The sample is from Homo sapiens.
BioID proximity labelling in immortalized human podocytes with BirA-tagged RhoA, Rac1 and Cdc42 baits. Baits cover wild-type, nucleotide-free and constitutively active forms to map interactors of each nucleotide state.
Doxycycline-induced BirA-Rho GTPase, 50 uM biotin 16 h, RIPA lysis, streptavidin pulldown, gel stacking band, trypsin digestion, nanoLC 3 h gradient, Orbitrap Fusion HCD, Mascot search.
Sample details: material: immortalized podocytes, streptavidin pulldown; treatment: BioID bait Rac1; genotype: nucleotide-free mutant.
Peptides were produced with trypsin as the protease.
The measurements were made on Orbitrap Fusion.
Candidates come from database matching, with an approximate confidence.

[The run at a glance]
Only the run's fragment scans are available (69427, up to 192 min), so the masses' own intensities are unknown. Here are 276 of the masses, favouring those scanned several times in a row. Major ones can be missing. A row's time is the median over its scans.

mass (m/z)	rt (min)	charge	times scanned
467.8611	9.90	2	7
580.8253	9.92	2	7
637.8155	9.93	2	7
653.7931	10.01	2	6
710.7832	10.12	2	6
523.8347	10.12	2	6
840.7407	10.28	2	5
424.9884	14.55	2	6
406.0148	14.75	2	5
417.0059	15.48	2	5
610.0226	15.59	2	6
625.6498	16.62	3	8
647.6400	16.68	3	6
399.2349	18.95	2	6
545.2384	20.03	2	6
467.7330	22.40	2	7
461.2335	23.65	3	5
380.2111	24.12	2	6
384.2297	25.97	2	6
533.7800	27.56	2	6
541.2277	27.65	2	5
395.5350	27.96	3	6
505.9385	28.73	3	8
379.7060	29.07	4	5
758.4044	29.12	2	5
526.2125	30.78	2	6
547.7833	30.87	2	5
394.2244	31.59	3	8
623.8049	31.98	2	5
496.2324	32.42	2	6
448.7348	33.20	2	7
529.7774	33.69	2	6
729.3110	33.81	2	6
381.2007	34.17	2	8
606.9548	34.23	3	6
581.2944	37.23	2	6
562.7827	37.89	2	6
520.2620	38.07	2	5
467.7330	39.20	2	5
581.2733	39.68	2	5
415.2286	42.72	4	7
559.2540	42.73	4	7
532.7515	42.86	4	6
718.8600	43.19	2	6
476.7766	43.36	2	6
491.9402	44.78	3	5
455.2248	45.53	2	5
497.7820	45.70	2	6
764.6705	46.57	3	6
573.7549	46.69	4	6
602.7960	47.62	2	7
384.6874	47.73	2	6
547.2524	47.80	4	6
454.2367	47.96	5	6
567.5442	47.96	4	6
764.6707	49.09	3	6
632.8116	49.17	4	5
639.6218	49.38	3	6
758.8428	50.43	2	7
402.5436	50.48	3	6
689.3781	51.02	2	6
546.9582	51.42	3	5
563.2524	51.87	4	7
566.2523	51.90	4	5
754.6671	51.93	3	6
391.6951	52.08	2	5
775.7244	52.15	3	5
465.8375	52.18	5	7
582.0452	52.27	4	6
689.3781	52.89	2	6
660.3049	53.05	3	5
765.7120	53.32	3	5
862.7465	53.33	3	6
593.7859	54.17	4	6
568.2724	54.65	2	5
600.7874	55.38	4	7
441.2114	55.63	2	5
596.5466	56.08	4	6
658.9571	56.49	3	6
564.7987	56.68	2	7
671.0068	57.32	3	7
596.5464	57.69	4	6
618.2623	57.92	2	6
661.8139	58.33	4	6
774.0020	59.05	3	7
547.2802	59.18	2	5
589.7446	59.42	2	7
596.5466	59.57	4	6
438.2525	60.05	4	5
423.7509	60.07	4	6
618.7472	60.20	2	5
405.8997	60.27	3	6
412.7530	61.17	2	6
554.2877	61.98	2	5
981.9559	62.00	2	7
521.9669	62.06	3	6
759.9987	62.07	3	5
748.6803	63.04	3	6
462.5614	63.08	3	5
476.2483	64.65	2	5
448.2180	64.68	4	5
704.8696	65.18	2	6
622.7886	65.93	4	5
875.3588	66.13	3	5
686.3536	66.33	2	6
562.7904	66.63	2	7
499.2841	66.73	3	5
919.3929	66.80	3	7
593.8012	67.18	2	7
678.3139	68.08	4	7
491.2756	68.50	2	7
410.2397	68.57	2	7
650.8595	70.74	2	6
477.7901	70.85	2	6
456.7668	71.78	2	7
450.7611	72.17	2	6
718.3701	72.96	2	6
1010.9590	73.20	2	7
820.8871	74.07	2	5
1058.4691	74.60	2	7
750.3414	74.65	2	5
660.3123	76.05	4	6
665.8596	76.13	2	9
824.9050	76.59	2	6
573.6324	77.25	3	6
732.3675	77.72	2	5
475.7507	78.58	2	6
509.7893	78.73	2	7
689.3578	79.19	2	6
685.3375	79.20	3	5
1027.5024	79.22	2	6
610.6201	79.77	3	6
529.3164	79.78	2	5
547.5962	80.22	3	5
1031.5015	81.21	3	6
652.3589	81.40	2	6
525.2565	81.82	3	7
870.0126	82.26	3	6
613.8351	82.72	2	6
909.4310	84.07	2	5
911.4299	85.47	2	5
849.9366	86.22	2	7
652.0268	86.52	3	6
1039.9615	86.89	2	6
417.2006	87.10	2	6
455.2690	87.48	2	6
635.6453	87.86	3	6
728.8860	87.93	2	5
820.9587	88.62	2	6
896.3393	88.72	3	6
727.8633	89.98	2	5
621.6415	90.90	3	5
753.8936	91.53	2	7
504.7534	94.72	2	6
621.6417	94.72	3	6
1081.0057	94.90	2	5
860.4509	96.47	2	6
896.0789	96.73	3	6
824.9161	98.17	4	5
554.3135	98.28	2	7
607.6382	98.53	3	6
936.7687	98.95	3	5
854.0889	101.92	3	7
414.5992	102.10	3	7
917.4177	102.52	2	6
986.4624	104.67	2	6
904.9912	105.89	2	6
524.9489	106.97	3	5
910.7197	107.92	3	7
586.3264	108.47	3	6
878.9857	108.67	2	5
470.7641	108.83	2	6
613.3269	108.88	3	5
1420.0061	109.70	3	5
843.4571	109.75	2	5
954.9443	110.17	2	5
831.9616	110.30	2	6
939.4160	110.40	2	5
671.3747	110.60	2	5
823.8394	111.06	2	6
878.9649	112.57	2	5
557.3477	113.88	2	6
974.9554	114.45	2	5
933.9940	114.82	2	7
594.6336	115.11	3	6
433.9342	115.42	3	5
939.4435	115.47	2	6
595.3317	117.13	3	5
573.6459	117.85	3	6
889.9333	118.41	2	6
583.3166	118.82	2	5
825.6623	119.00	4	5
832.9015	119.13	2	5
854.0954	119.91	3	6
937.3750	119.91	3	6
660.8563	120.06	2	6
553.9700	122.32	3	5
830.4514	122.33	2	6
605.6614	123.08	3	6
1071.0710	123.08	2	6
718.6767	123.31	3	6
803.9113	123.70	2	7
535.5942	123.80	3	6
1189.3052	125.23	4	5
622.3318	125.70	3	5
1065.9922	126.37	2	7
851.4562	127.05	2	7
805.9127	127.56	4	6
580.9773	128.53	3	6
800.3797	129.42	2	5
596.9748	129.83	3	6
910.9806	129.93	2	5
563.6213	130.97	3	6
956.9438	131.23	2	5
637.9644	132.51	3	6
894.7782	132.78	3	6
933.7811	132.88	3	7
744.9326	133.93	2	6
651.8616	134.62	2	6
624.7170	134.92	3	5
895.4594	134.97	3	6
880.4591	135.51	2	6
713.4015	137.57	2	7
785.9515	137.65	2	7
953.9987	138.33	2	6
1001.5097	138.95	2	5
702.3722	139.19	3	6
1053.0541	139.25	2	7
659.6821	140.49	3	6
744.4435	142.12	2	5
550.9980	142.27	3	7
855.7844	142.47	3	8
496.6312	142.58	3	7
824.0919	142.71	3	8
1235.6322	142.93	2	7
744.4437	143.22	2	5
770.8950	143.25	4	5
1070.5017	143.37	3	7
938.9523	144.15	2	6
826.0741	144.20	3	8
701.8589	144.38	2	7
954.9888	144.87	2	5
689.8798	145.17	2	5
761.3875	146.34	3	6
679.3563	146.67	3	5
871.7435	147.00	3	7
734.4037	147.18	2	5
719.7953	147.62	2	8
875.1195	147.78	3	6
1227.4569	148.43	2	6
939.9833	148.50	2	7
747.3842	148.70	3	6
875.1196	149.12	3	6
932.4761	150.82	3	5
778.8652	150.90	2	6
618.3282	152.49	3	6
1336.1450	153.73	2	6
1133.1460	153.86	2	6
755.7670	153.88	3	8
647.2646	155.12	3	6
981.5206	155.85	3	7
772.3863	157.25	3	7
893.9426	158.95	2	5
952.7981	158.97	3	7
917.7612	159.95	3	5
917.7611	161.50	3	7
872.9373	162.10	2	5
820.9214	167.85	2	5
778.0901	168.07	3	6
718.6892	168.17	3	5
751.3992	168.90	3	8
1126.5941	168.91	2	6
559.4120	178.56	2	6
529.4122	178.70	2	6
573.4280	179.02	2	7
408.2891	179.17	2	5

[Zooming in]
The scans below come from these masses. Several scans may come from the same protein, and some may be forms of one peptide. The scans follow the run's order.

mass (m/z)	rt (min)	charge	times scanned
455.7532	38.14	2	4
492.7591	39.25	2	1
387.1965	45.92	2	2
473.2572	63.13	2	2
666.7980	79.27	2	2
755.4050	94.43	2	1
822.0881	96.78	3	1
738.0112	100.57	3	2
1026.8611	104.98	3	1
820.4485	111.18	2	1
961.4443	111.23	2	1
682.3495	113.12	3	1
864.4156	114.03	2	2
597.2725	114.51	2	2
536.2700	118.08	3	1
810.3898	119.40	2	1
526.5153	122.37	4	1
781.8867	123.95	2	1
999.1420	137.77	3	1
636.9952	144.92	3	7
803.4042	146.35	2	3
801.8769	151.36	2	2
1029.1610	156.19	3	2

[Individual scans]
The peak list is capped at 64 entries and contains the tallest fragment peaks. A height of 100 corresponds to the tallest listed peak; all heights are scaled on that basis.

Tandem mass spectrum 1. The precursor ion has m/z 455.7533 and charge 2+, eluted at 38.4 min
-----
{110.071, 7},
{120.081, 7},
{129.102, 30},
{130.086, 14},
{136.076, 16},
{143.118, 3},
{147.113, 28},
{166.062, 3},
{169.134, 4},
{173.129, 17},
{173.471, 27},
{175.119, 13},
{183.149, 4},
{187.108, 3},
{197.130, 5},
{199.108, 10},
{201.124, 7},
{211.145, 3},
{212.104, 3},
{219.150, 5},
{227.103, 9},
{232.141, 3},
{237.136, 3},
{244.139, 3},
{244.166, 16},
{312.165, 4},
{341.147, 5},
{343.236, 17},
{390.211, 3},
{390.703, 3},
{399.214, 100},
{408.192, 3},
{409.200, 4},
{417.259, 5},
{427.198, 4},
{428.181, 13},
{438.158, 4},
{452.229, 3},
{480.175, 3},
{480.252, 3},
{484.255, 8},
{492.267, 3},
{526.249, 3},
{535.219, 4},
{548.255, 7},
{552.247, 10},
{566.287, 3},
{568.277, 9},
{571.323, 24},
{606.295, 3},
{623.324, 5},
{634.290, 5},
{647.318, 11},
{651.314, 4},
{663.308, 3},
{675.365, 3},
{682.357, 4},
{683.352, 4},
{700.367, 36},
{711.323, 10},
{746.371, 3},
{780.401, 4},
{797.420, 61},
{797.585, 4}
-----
Best candidate: IPENNPVK, very strong, 99%
Protein: Junctional adhesion molecule A (F11R, Q9Y624)
What each peak is:
y1 147.113
y3 343.236
y5 571.323
y6 700.367
y7 797.420
y7++ 399.214
b2 211.145
b5 568.277
y1-H2O 129.102
y1-NH3 130.086
y6-H2O 682.357
y7-NH3 780.401
y7-H2O++ 390.211
y7-NH3++ 390.703
b6-H2O 647.318
a2 183.149
int. PV-CO 169.134
int. PV 197.130
int. PE-CO 199.108
int. NP 212.104
int. PE 227.103
int. PEN 341.147
int. PENNP 552.247
int. PENNPV 651.314

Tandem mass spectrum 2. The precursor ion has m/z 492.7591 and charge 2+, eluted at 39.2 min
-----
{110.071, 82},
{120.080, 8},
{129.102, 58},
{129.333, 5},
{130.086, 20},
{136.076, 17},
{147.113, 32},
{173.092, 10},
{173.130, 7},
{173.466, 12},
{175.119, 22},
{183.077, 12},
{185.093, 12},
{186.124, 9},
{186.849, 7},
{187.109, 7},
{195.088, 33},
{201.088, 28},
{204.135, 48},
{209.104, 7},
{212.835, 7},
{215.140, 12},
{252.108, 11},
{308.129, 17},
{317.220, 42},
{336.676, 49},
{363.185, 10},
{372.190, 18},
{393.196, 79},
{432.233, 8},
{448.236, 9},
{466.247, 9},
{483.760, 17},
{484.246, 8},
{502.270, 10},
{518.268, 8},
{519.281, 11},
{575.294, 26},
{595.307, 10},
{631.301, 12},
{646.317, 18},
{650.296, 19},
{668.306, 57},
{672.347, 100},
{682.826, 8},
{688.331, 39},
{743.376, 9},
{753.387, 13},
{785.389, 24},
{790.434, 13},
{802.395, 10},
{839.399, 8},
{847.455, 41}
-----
Best candidate: HGGTLSDLGK, very strong, 99%
Protein: Vacuolar ATPase assembly protein VMA12 (VMA12, Q8N511)
What each peak is:
y1 147.113
y2 204.135
y3 317.220
y5 519.281
y8 790.434
y9 847.455
b2 195.088
b3 252.108
b5 466.247
b7 668.306
y1-H2O 129.102
y1-NH3 130.086
y2-H2O 186.124
y2-NH3 187.109
b5-H2O 448.236
b7-H2O 650.296
parent-H2O++ 483.760
parent-NH3++ 484.246
Imm-H 110.071

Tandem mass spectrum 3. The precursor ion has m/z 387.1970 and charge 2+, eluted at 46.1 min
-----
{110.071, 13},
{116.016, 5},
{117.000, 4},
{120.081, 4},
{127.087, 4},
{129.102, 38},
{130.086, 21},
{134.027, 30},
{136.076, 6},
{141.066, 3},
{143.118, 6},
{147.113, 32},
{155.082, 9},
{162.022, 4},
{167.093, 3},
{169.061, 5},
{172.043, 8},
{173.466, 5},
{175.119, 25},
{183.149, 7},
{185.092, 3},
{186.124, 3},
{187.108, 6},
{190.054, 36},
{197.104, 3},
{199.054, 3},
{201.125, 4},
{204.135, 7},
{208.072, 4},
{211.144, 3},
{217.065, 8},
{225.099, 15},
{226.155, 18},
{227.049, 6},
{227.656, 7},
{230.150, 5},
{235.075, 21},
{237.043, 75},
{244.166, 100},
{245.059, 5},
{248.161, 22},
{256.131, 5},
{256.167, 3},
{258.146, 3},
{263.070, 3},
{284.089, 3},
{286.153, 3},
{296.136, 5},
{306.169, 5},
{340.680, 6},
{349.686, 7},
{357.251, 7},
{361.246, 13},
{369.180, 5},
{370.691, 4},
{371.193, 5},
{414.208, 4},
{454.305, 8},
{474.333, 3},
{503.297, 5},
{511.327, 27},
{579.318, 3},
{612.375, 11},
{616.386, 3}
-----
Best candidate: C(cm)TGPLPK, very strong, 99%
Protein: Sorting nexin-9 (SNX9, Q9Y5X1)
What each peak is:
y1 147.113
y2 244.166
y3 357.251
y4 454.305
y4++ 227.656
y5 511.327
y5++ 256.167
y6 612.375
b2 263.070
y1-H2O 129.102
y1-NH3 130.086
y2-H2O 226.155
b2-H2O 245.059
a1 134.027
a2 235.075
int. TGP 256.131

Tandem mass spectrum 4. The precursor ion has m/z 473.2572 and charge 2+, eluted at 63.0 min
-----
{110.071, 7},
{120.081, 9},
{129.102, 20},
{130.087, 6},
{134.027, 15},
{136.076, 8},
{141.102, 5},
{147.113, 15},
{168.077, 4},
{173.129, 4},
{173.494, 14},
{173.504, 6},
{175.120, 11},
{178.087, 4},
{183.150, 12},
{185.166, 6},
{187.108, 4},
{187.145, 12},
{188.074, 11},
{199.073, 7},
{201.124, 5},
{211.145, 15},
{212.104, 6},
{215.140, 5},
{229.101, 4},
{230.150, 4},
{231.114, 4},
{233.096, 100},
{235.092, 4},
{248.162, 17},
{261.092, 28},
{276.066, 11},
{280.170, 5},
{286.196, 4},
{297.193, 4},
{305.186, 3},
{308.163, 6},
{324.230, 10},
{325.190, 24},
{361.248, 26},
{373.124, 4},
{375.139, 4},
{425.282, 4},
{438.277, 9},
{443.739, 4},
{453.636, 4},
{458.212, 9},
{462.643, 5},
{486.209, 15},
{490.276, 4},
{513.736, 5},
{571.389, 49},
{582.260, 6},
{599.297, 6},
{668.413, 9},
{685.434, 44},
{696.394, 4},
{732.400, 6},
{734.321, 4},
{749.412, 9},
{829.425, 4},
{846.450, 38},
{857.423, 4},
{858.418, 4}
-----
Best candidate: VC(cm)NPIITK, very strong, 99%
Protein: Heat shock cognate 71 kDa protein (HSPA8, P11142)
What each peak is:
y1 147.113
y2 248.162
y3 361.248
y5 571.389
y5++ 286.196
y6 685.434
y7 846.450
b2 261.092
b3 375.139
y1-H2O 129.102
y1-NH3 130.087
y2-H2O 230.150
y6-NH3 668.413
y7-NH3 829.425
a2 233.096
int. PI-CO 183.150
int. IT-CO 187.145
int. PI 211.145
int. NP 212.104
int. IT 215.140
int. C(cm)N 276.066
int. PII 324.230
int. NPI 325.190
int. C(cm)NP 373.124
int. PIIT 425.282
int. NPII 438.277
int. C(cm)NPI 486.209

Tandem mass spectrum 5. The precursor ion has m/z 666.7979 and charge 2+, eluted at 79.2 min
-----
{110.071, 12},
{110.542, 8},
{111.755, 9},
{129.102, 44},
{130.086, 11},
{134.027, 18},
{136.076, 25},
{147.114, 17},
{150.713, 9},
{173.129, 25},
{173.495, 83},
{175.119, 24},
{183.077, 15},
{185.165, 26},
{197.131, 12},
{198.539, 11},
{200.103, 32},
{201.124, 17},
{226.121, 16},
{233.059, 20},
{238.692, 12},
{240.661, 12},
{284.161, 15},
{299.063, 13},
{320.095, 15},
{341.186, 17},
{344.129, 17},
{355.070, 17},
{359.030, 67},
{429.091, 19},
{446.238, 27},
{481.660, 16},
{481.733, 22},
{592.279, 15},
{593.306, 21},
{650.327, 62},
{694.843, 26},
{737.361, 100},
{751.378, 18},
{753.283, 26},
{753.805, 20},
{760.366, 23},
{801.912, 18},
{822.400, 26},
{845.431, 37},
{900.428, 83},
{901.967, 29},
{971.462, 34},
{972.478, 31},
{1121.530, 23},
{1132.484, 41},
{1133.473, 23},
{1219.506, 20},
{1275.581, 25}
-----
Best candidate: LSC(cm)AYSGFSSPR, very strong, 99%
Protein: Junctional adhesion molecule A (F11R, Q9Y624)
What each peak is:
y1 175.119
y4 446.238
y5 593.306
y6 650.327
y7 737.361
y8 900.428
y9 971.462
y10 1132.484
y11 1219.506
b2 201.124
b3-H2O 344.129
a2 173.129
int. SC(cm)A 320.095
Imm-Y 136.076

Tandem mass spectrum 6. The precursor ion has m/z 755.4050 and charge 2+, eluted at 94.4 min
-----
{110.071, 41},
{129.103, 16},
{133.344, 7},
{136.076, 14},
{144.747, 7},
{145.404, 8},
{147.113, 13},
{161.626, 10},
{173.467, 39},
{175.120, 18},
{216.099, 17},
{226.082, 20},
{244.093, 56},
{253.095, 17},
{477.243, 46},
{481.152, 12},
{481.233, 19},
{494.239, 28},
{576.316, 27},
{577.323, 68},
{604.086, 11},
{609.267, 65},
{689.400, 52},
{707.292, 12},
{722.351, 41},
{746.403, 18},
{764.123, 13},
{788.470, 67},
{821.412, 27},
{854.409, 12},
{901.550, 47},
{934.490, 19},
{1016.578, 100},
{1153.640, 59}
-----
Best candidate: (fo)-SQIHDIVLVGGSTR, moderate, 75%; or S(fo)QIHDIVLVGGSTR, very weak, 10%
The site of the modification is ambiguous.
Protein: Heat shock cognate 71 kDa protein (HSPA8, P11142)
What each peak is, taking the likeliest candidate:
y1 175.120
y5 477.243
y6 576.316
y7 689.400
y8 788.470
y9 901.550
y10 1016.578
y11 1153.640
y11++ 577.323
b2 244.093
b4 494.239
b5 609.267
b6 722.351
b7 821.412
b2-H2O 226.082
a2 216.099
parent-H2O++ 746.403
int. HD 253.095
Imm-H 110.071

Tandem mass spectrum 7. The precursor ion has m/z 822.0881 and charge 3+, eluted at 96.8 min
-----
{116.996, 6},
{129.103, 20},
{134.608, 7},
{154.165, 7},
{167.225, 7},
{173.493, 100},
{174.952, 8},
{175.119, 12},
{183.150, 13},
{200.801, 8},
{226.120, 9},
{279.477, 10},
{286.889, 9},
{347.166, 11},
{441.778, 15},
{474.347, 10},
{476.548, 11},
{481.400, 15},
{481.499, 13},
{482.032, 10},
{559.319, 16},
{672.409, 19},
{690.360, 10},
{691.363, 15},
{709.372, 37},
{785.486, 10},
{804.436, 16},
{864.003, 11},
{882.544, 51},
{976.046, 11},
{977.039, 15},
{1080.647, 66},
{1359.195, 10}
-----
Best candidate: GSSGPQPAKPC(cm)SGATPTPLLLVGDR, strong, 90%
Protein: MICAL-like protein 1 (MICALL1, Q8N3F8)
What each peak is:
y1 175.119
y3 347.166
y5 559.319
y6 672.409
y7 785.486
y8 882.544
y8++ 441.778
y10 1080.647

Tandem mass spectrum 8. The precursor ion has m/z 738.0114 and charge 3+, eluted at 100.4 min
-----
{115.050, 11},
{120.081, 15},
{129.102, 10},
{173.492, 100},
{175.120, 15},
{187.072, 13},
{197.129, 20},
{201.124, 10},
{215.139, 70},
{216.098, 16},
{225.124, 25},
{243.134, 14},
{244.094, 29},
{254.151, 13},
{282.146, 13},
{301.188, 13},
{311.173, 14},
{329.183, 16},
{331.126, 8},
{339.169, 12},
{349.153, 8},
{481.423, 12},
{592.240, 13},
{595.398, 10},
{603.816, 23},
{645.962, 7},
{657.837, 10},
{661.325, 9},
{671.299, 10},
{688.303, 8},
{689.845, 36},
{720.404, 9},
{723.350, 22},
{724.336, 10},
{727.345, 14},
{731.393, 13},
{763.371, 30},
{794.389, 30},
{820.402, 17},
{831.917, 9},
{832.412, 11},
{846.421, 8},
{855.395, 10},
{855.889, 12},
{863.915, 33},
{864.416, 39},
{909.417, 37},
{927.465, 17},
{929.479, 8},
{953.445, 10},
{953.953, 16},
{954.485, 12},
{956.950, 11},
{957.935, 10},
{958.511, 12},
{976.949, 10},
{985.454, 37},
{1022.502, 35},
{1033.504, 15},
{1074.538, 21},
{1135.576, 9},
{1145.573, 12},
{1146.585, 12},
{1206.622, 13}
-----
Best candidate: ELGGESNFGDALLDAGESM(ox)KR, very strong, 99%
Protein: Endophilin-A2 (SH3GL1, Q99961)
What each peak is:
y1 175.120
y6 723.350
y7 794.389
y8 909.417
y9 1022.502
y10 1135.576
y11 1206.622
y11++ 603.816
y12++ 661.325
y13++ 689.845
y14++ 763.371
y15++ 820.402
y16++ 863.915
y18++ 956.950
y19++ 985.454
b2 243.134
y13-CH4SO++ 657.837
y16-CH4SO++ 831.917
y16-NH3++ 855.395
y19-NH3++ 976.949
b2-H2O 225.124
b3-H2O 282.146
b4-H2O 339.169
a2 215.139
int. GG 115.050
int. GE 187.072
int. GGE 244.094
int. ESN 331.126
int. SNF 349.153
Imm-F 120.081
y16-CH4SO++ isotope 832.412
y16-NH3++ isotope 855.889
y16++ isotope 864.416

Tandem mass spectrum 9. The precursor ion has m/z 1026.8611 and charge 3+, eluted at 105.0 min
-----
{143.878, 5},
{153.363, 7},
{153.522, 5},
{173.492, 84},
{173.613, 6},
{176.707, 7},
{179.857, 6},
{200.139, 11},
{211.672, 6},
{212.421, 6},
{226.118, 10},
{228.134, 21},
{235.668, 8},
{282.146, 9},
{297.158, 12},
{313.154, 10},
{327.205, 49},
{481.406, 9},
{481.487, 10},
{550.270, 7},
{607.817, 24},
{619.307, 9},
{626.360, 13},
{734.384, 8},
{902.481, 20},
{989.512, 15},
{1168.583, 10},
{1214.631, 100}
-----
Best candidate: NLVPTTPGESTAPAQVSTLPQSPAALSSSNR, strong, 90%
Protein: Isoform 3 of Zinc finger CCCH-type antiviral protein 1 (ZC3HAV1, Q7Z2W4-3)
What each peak is:
y7 734.384
y9 902.481
y10 989.512
y12 1214.631
y12++ 607.817
b2 228.134
b3 327.205
b6 626.360
b12 1168.583
y11-H2O++ 550.270
a2 200.139
int. PAQ 297.158
int. PQS 313.154

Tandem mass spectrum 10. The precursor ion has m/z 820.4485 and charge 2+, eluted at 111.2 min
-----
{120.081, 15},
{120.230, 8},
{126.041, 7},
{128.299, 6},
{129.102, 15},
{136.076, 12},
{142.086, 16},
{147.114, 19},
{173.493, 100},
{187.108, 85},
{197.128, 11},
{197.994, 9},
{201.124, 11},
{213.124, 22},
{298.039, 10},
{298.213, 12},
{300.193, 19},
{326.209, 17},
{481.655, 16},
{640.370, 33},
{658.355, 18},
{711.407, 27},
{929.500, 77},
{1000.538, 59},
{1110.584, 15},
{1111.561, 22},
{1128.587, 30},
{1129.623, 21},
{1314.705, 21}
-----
Best candidate: (fo)-LAIEKGEQPISADLK, very weak, 35%
Protein: Son of sevenless homolog 2 (SOS2, Q07890), if the peptide is right
What each peak is:
y1 147.114
y9 1000.538
y12 1314.705
b1 142.086
b2 213.124
b3 326.209
b6 640.370
y1-H2O 129.102
a3 298.213

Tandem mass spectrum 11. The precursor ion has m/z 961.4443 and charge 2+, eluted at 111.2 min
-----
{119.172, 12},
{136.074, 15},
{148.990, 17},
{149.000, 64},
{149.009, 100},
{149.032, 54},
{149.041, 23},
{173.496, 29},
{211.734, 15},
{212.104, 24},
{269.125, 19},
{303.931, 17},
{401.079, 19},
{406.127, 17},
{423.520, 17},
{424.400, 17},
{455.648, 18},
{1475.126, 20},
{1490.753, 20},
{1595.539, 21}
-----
Best candidate: NPGYPQSEGLLGEC(cm)MIR, weak, 60%
Protein: Endophilin-A2 (SH3GL1, Q99961), if the peptide is right
What each peak is:
b2 212.104
b3 269.125
Imm-Y 136.074

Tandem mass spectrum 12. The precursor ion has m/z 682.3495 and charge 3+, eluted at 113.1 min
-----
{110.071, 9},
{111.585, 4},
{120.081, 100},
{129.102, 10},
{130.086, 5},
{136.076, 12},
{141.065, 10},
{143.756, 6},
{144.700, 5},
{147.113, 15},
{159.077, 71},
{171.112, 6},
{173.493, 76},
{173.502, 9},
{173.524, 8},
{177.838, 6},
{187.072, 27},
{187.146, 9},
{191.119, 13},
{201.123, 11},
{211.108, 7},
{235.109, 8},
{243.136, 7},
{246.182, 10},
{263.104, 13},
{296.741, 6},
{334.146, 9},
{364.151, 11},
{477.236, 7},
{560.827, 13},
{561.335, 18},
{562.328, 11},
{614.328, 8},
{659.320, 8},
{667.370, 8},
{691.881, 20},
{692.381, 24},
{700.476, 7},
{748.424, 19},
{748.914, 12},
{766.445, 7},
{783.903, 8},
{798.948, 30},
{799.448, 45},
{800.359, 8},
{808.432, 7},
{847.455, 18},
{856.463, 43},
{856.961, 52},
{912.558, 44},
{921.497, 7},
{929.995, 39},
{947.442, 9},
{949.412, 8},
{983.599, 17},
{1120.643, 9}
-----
Best candidate: DAFDTLFDHAPDKLNVVK, very strong, 99%
Protein: Alpha-parvin (PARVA, Q9NVD7)
What each peak is:
y1 147.113
y2 246.182
y6 700.476
y8 912.558
y9 983.599
y10 1120.643
y10++ 560.827
y12++ 691.881
y13++ 748.424
y14++ 798.948
y15++ 856.463
y16++ 929.995
b2 187.072
b3 334.146
y1-H2O 129.102
y1-NH3 130.086
y15-H2O++ 847.455
y16-NH3++ 921.497
a2 159.077
int. FD-CO 235.109
int. FD 263.104
int. FDT 364.151
int. FDTL 477.236
Imm-H 110.071
Imm-F 120.081
y12++ isotope 692.381
y14++ isotope 799.448
y15++ isotope 856.961

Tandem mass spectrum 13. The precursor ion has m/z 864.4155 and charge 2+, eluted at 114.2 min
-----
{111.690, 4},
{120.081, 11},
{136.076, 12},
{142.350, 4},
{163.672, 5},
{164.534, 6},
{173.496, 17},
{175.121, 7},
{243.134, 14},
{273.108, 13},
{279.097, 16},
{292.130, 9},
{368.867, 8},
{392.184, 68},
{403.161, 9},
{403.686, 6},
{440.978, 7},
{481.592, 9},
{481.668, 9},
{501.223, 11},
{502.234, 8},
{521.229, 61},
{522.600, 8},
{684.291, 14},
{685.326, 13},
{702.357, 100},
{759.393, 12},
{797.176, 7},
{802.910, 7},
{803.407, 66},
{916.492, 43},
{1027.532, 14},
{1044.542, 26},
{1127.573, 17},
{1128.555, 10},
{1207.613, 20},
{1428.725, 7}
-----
Best candidate: (fo)-SYIEYQLTPTNTNR, strong, 85%
Protein: Sorting nexin-9 (SNX9, Q9Y5X1)
What each peak is:
y1 175.121
y6 702.357
y7 803.407
y8 916.492
y9 1044.542
y10 1207.613
b2 279.097
b3 392.184
b4 521.229
b5 684.291
y6-NH3 685.326
y9-NH3 1027.532
int. IE 243.134
int. YQ 292.130
Imm-Y 136.076

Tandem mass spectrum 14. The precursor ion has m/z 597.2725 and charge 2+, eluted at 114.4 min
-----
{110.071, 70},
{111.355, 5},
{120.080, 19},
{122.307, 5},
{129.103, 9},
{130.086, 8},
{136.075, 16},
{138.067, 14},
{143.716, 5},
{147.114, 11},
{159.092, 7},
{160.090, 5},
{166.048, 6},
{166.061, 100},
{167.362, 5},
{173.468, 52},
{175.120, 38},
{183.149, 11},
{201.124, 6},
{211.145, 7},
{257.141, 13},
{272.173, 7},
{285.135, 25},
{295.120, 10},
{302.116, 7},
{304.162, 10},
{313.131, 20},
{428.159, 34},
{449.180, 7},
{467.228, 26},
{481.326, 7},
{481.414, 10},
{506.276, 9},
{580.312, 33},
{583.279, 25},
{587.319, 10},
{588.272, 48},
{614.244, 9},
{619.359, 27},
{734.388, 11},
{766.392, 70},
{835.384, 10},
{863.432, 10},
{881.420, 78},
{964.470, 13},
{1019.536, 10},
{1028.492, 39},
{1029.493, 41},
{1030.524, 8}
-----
Best candidate: (fo)-HFDWLYER, strong, 90%
Protein: Sorting nexin-9 (SNX9, Q9Y5X1)
What each peak is:
y1 175.120
y2 304.162
y3 467.228
y4 580.312
y5 766.392
y6 881.420
y7 1028.492
b1 166.061
b2 313.131
b3 428.159
b4 614.244
b2-H2O 295.120
a1 138.067
a2 285.135
parent-H2O++ 588.272
int. DW 302.116
Imm-H 110.071
Imm-F 120.080
Imm-Y 136.075
Imm-W 159.092
y7 isotope 1029.493

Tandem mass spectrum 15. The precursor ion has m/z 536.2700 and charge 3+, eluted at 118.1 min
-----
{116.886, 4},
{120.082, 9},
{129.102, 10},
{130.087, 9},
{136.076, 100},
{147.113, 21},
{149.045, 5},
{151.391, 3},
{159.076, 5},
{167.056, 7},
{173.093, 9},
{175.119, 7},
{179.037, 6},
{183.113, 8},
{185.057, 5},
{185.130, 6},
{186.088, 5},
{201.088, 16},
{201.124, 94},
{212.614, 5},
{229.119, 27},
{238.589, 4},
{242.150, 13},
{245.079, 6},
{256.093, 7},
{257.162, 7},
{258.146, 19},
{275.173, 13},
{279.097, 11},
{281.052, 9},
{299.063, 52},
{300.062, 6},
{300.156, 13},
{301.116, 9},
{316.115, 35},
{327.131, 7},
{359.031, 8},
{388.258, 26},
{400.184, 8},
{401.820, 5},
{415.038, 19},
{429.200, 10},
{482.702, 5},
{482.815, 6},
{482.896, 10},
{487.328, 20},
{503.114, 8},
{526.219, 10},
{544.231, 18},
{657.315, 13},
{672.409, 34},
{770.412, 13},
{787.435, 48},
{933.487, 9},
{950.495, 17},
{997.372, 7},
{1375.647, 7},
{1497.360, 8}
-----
Best candidate: DLAEDLYDGQVLQK, very strong, 99%
Protein: Alpha-parvin (PARVA, Q9NVD7)
What each peak is:
y1 147.113
y2 275.173
y3 388.258
y4 487.328
y6 672.409
y7 787.435
y8 950.495
b2 229.119
b3 300.156
b4 429.200
b5 544.231
b6 657.315
y1-H2O 129.102
y1-NH3 130.087
y2-H2O 257.162
y2-NH3 258.146
y7-NH3 770.412
y8-NH3 933.487
b5-H2O 526.219
a2 201.124
int. AE-CO 173.093
int. LA 185.130
int. GQ 186.088
int. AE 201.088
int. LQ 242.150
int. ED 245.079
int. YD 279.097
int. DGQ 301.116
int. AED 316.115
int. DGQV 400.184
Imm-Y 136.076

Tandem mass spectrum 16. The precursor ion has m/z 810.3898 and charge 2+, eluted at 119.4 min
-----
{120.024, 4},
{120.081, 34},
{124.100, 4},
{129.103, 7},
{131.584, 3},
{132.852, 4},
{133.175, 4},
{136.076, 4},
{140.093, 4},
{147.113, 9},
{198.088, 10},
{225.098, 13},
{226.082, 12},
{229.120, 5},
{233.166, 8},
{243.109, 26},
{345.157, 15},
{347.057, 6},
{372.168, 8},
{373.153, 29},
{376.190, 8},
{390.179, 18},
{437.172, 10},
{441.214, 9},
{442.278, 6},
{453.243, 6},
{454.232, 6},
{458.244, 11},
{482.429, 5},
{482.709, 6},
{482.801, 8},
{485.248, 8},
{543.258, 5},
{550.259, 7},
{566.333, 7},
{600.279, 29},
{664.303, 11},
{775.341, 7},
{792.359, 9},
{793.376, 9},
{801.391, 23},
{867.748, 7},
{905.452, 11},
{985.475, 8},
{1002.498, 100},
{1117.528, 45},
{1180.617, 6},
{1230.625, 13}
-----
Best candidate: QNFIDPLQNLC(cm)EK, very strong, 99%
Protein: Endophilin-A2 (SH3GL1, Q99961)
What each peak is:
y1 147.113
y3 437.172
y4 550.259
y5 664.303
y6 792.359
y7 905.452
y8 1002.498
y9 1117.528
y10 1230.625
b2 243.109
b3 390.179
y1-H2O 129.103
y6-NH3 775.341
y8-NH3 985.475
b2-H2O 225.098
b2-NH3 226.082
b3-H2O 372.168
b3-NH3 373.153
b4-H2O 485.248
b5-H2O 600.279
parent-H2O++ 801.391
int. ID 229.120
int. FID 376.190
int. DPLQ 454.232
int. PLQNL 566.333
Imm-F 120.081

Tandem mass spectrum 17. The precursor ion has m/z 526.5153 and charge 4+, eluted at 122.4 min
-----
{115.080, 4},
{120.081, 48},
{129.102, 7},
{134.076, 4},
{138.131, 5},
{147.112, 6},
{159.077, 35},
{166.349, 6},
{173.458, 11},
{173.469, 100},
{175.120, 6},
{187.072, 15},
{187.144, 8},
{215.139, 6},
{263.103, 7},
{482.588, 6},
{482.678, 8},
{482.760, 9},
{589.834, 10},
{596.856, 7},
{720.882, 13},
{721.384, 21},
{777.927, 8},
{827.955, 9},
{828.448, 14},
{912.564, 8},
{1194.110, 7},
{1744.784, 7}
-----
Best candidate: DAFDTLFDHAPDK(cm)LNVVK, very weak, 25%
Protein: Alpha-parvin (PARVA, Q9NVD7), if the peptide is right
What each peak is:
y1 147.112
y10++ 589.834
y12++ 720.882
y14++ 827.955
b2 187.072
y1-H2O 129.102
y2-NH3++ 115.080
a2 159.077
Imm-F 120.081
y12++ isotope 721.384

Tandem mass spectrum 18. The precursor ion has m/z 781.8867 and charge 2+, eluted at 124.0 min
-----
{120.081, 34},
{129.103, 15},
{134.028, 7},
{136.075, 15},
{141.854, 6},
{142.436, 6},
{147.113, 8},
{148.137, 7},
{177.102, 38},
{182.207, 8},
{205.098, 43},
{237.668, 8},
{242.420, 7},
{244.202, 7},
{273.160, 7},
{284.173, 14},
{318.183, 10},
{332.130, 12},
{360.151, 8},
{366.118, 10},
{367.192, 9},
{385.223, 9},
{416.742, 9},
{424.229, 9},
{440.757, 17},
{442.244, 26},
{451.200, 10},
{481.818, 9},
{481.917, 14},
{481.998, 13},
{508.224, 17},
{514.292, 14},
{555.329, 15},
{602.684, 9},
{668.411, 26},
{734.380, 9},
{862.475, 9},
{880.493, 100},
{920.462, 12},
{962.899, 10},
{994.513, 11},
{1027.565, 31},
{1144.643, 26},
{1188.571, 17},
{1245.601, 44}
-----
Best candidate: GFLGC(cm)FPDIIGTHK, very strong, 99%
Protein: Sorting nexin-9 (SNX9, Q9Y5X1)
What each peak is:
y1 147.113
y2 284.173
y3 385.223
y4 442.244
y5 555.329
y6 668.411
y8 880.493
y8++ 440.757
y9 1027.565
y9++ 514.292
y10 1188.571
y11 1245.601
b2 205.098
b3 318.183
y1-H2O 129.103
y4-H2O 424.229
y8-H2O 862.475
a2 177.102
int. LGC(cm) 332.130
Imm-F 120.081

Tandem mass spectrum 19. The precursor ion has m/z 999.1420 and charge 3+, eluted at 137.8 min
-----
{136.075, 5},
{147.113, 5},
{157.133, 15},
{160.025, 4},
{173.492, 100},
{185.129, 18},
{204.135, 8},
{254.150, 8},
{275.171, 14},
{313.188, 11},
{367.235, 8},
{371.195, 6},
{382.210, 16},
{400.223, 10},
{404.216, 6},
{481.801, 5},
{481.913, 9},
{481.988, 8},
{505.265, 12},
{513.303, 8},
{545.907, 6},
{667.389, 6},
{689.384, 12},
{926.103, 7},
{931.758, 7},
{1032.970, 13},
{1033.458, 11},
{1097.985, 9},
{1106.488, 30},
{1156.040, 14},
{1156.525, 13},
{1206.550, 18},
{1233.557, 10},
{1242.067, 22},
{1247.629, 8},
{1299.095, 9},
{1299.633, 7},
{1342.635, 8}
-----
Best candidate: ALQSLATVFSSSGYQGETDLNDAITEAGK plus a sodium ion in place of a proton (+21.982 Da), site not determined, strong, 90%
Protein: Sorting nexin-9 (SNX9, Q9Y5X1)
What each peak is:
y1 147.113
y2 204.135
y3 275.171
y4 404.216
y5 505.265
y7 689.384
y12 1247.629
y21++ 1106.488
y23++ 1206.550
y24++ 1242.067
b2 185.129
b3 313.188
b4 400.223
b5 513.303
y21-NH3++ 1097.985
y24-NH3++ 1233.557
b4-H2O 382.210
b7-H2O 667.389
a2 157.133
Imm-Y 136.075

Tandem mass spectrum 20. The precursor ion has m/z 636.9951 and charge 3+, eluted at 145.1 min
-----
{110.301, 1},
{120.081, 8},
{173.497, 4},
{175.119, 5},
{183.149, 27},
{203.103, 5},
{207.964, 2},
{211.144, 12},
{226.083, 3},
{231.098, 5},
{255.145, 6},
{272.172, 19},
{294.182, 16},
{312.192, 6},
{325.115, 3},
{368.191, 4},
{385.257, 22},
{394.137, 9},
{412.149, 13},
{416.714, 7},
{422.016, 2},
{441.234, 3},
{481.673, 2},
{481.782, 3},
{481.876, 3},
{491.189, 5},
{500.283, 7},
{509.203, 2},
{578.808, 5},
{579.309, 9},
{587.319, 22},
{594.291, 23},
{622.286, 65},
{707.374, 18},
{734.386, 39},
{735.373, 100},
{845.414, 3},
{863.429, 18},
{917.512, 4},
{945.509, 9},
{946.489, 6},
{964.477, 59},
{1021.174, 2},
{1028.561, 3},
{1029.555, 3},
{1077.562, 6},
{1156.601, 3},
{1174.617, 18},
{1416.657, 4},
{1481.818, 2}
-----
Best candidate: no reliable match

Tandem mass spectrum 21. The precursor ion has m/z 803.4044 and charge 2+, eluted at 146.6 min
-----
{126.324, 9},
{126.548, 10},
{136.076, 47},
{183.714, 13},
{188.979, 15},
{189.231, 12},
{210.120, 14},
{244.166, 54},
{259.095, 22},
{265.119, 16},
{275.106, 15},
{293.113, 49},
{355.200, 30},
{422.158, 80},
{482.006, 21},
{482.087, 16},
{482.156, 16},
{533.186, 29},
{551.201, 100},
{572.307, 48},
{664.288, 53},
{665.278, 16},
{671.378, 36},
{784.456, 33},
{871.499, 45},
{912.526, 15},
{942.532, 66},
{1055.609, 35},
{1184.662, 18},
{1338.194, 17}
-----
Best candidate: (fo)-TYEEIASLVAEQPK, strong, 90%
Protein: Sorting nexin-9 (SNX9, Q9Y5X1)
What each peak is:
y2 244.166
y5 572.307
y6 671.378
y7 784.456
y8 871.499
y9 942.532
y10 1055.609
y11 1184.662
b2 293.113
b3 422.158
b4 551.201
b5 664.288
y3-NH3 355.200
b2-H2O 275.106
b4-H2O 533.186
a2 265.119
int. EE 259.095
Imm-Y 136.076

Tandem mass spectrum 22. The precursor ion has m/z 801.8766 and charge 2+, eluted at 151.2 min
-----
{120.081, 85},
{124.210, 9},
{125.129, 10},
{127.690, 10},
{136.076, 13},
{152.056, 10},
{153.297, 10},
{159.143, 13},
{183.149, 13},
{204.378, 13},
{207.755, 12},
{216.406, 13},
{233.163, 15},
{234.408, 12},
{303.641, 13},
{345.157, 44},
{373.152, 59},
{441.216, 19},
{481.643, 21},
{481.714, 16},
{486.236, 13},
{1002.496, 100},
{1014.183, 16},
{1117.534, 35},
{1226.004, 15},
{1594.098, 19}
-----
Compared with scan 16, the neutral mass is about 17.03 Da lighter. Recurring here: that scan's y8 and y9. Moved by the same mass: that scan's b3 to 373.152.
Best candidate: (pyro)-QNFIDPLQNLC(cm)EK, strong, 90%
Protein: Endophilin-A2 (SH3GL1, Q99961)
What each peak is:
y8 1002.496
y9 1117.534
b3 373.152
b4 486.236
a3 345.157
Imm-F 120.081

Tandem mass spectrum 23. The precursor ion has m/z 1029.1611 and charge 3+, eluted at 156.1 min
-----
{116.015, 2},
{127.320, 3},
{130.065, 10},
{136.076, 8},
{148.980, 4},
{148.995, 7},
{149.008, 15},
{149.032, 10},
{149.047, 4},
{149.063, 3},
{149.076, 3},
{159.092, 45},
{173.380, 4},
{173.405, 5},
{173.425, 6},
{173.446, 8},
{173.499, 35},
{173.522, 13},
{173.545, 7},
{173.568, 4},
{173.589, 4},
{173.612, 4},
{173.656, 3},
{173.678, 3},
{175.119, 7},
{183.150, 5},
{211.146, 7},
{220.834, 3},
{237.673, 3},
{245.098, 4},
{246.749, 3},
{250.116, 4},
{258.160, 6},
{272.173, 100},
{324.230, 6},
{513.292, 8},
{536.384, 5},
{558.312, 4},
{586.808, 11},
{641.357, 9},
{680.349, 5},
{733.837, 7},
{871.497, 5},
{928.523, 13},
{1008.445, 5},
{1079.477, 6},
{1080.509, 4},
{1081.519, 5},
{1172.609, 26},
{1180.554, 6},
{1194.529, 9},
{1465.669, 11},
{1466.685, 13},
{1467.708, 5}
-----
Best candidate: IPIIVGDYGPM(ox)WVYPTSTFDC(cm)VVADPR, strong, 90%
Protein: Sorting nexin-9 (SNX9, Q9Y5X1)
What each peak is:
y1 175.119
y2 272.173
y13 1465.669
b2 211.146
b3 324.230
b5 536.384
b8 871.497
b9 928.523
b11 1172.609
a2 183.150
int. PM(ox) 245.098
Imm-Y 136.076
Imm-W 159.092

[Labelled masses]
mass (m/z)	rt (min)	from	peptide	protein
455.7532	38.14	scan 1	IPENNPVK	F11R
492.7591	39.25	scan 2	HGGTLSDLGK	VMA12
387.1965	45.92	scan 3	C(cm)TGPLPK	SNX9
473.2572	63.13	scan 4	VC(cm)NPIITK	HSPA8
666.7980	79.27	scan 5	LSC(cm)AYSGFSSPR	F11R
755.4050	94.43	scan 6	(fo)-SQIHDIVLVGGSTR (site uncertain)	HSPA8
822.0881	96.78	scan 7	GSSGPQPAKPC(cm)SGATPTPLLLVGDR	MICALL1
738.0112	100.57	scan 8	ELGGESNFGDALLDAGESM(ox)KR	SH3GL1
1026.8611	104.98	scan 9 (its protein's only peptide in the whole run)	NLVPTTPGESTAPAQVSTLPQSPAALSSSNR	ZC3HAV1 (rests on one peptide)
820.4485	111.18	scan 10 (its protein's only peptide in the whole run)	(fo)-LAIEKGEQPISADLK (only a guess)	SOS2, if the peptide is right (rests on one peptide)
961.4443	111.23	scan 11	NPGYPQSEGLLGEC(cm)MIR (uncertain)	SH3GL1, if the peptide is right
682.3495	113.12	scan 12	DAFDTLFDHAPDKLNVVK	PARVA
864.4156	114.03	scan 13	(fo)-SYIEYQLTPTNTNR	SNX9
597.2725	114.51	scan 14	(fo)-HFDWLYER	SNX9
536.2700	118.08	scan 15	DLAEDLYDGQVLQK	PARVA
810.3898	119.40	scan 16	QNFIDPLQNLC(cm)EK	SH3GL1
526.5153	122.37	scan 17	DAFDTLFDHAPDK(cm)LNVVK (only a guess)	PARVA, if the peptide is right
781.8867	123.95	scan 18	GFLGC(cm)FPDIIGTHK	SNX9
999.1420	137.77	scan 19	ALQSLATVFSSSGYQGETDLNDAITEAGK, carrying a sodium ion in place of a proton (+21.982 Da) at an undetermined site	SNX9
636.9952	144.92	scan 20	no label	-
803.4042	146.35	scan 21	(fo)-TYEEIASLVAEQPK	SNX9
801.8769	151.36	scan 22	(pyro)-QNFIDPLQNLC(cm)EK	SH3GL1
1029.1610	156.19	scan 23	IPIIVGDYGPM(ox)WVYPTSTFDC(cm)VVADPR	SNX9

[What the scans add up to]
- Scans 1 and 5: 2 peptides of Junctional adhesion molecule A (F11R, Q9Y624). These scans cover residues 40-59 of its 299 residues.
- Scans 3, 13, 14, 18, 19, 21 and 23: 7 peptides of Sorting nexin-9 (SNX9, Q9Y5X1). These scans cover residues 232-258, 268-281, 289-296, 427-433, 441-483 and 498-511 of its 595 residues.
- Scans 4 and 6: 2 peptides of Heat shock cognate 71 kDa protein (HSPA8, P11142). These scans cover residues 329-342 and 602-609 of its 646 residues.
- Scans 8, 16 and 22: 2 peptides of Endophilin-A2 (SH3GL1, Q99961). These scans cover residues 103-123 and 137-149 of its 368 residues. Scan 11 may belong here too.
- Scans 12 and 15: 2 peptides of Alpha-parvin (PARVA, Q9NVD7). These scans cover residues 118-131 and 248-265 of its 372 residues. Scan 17 may belong here too.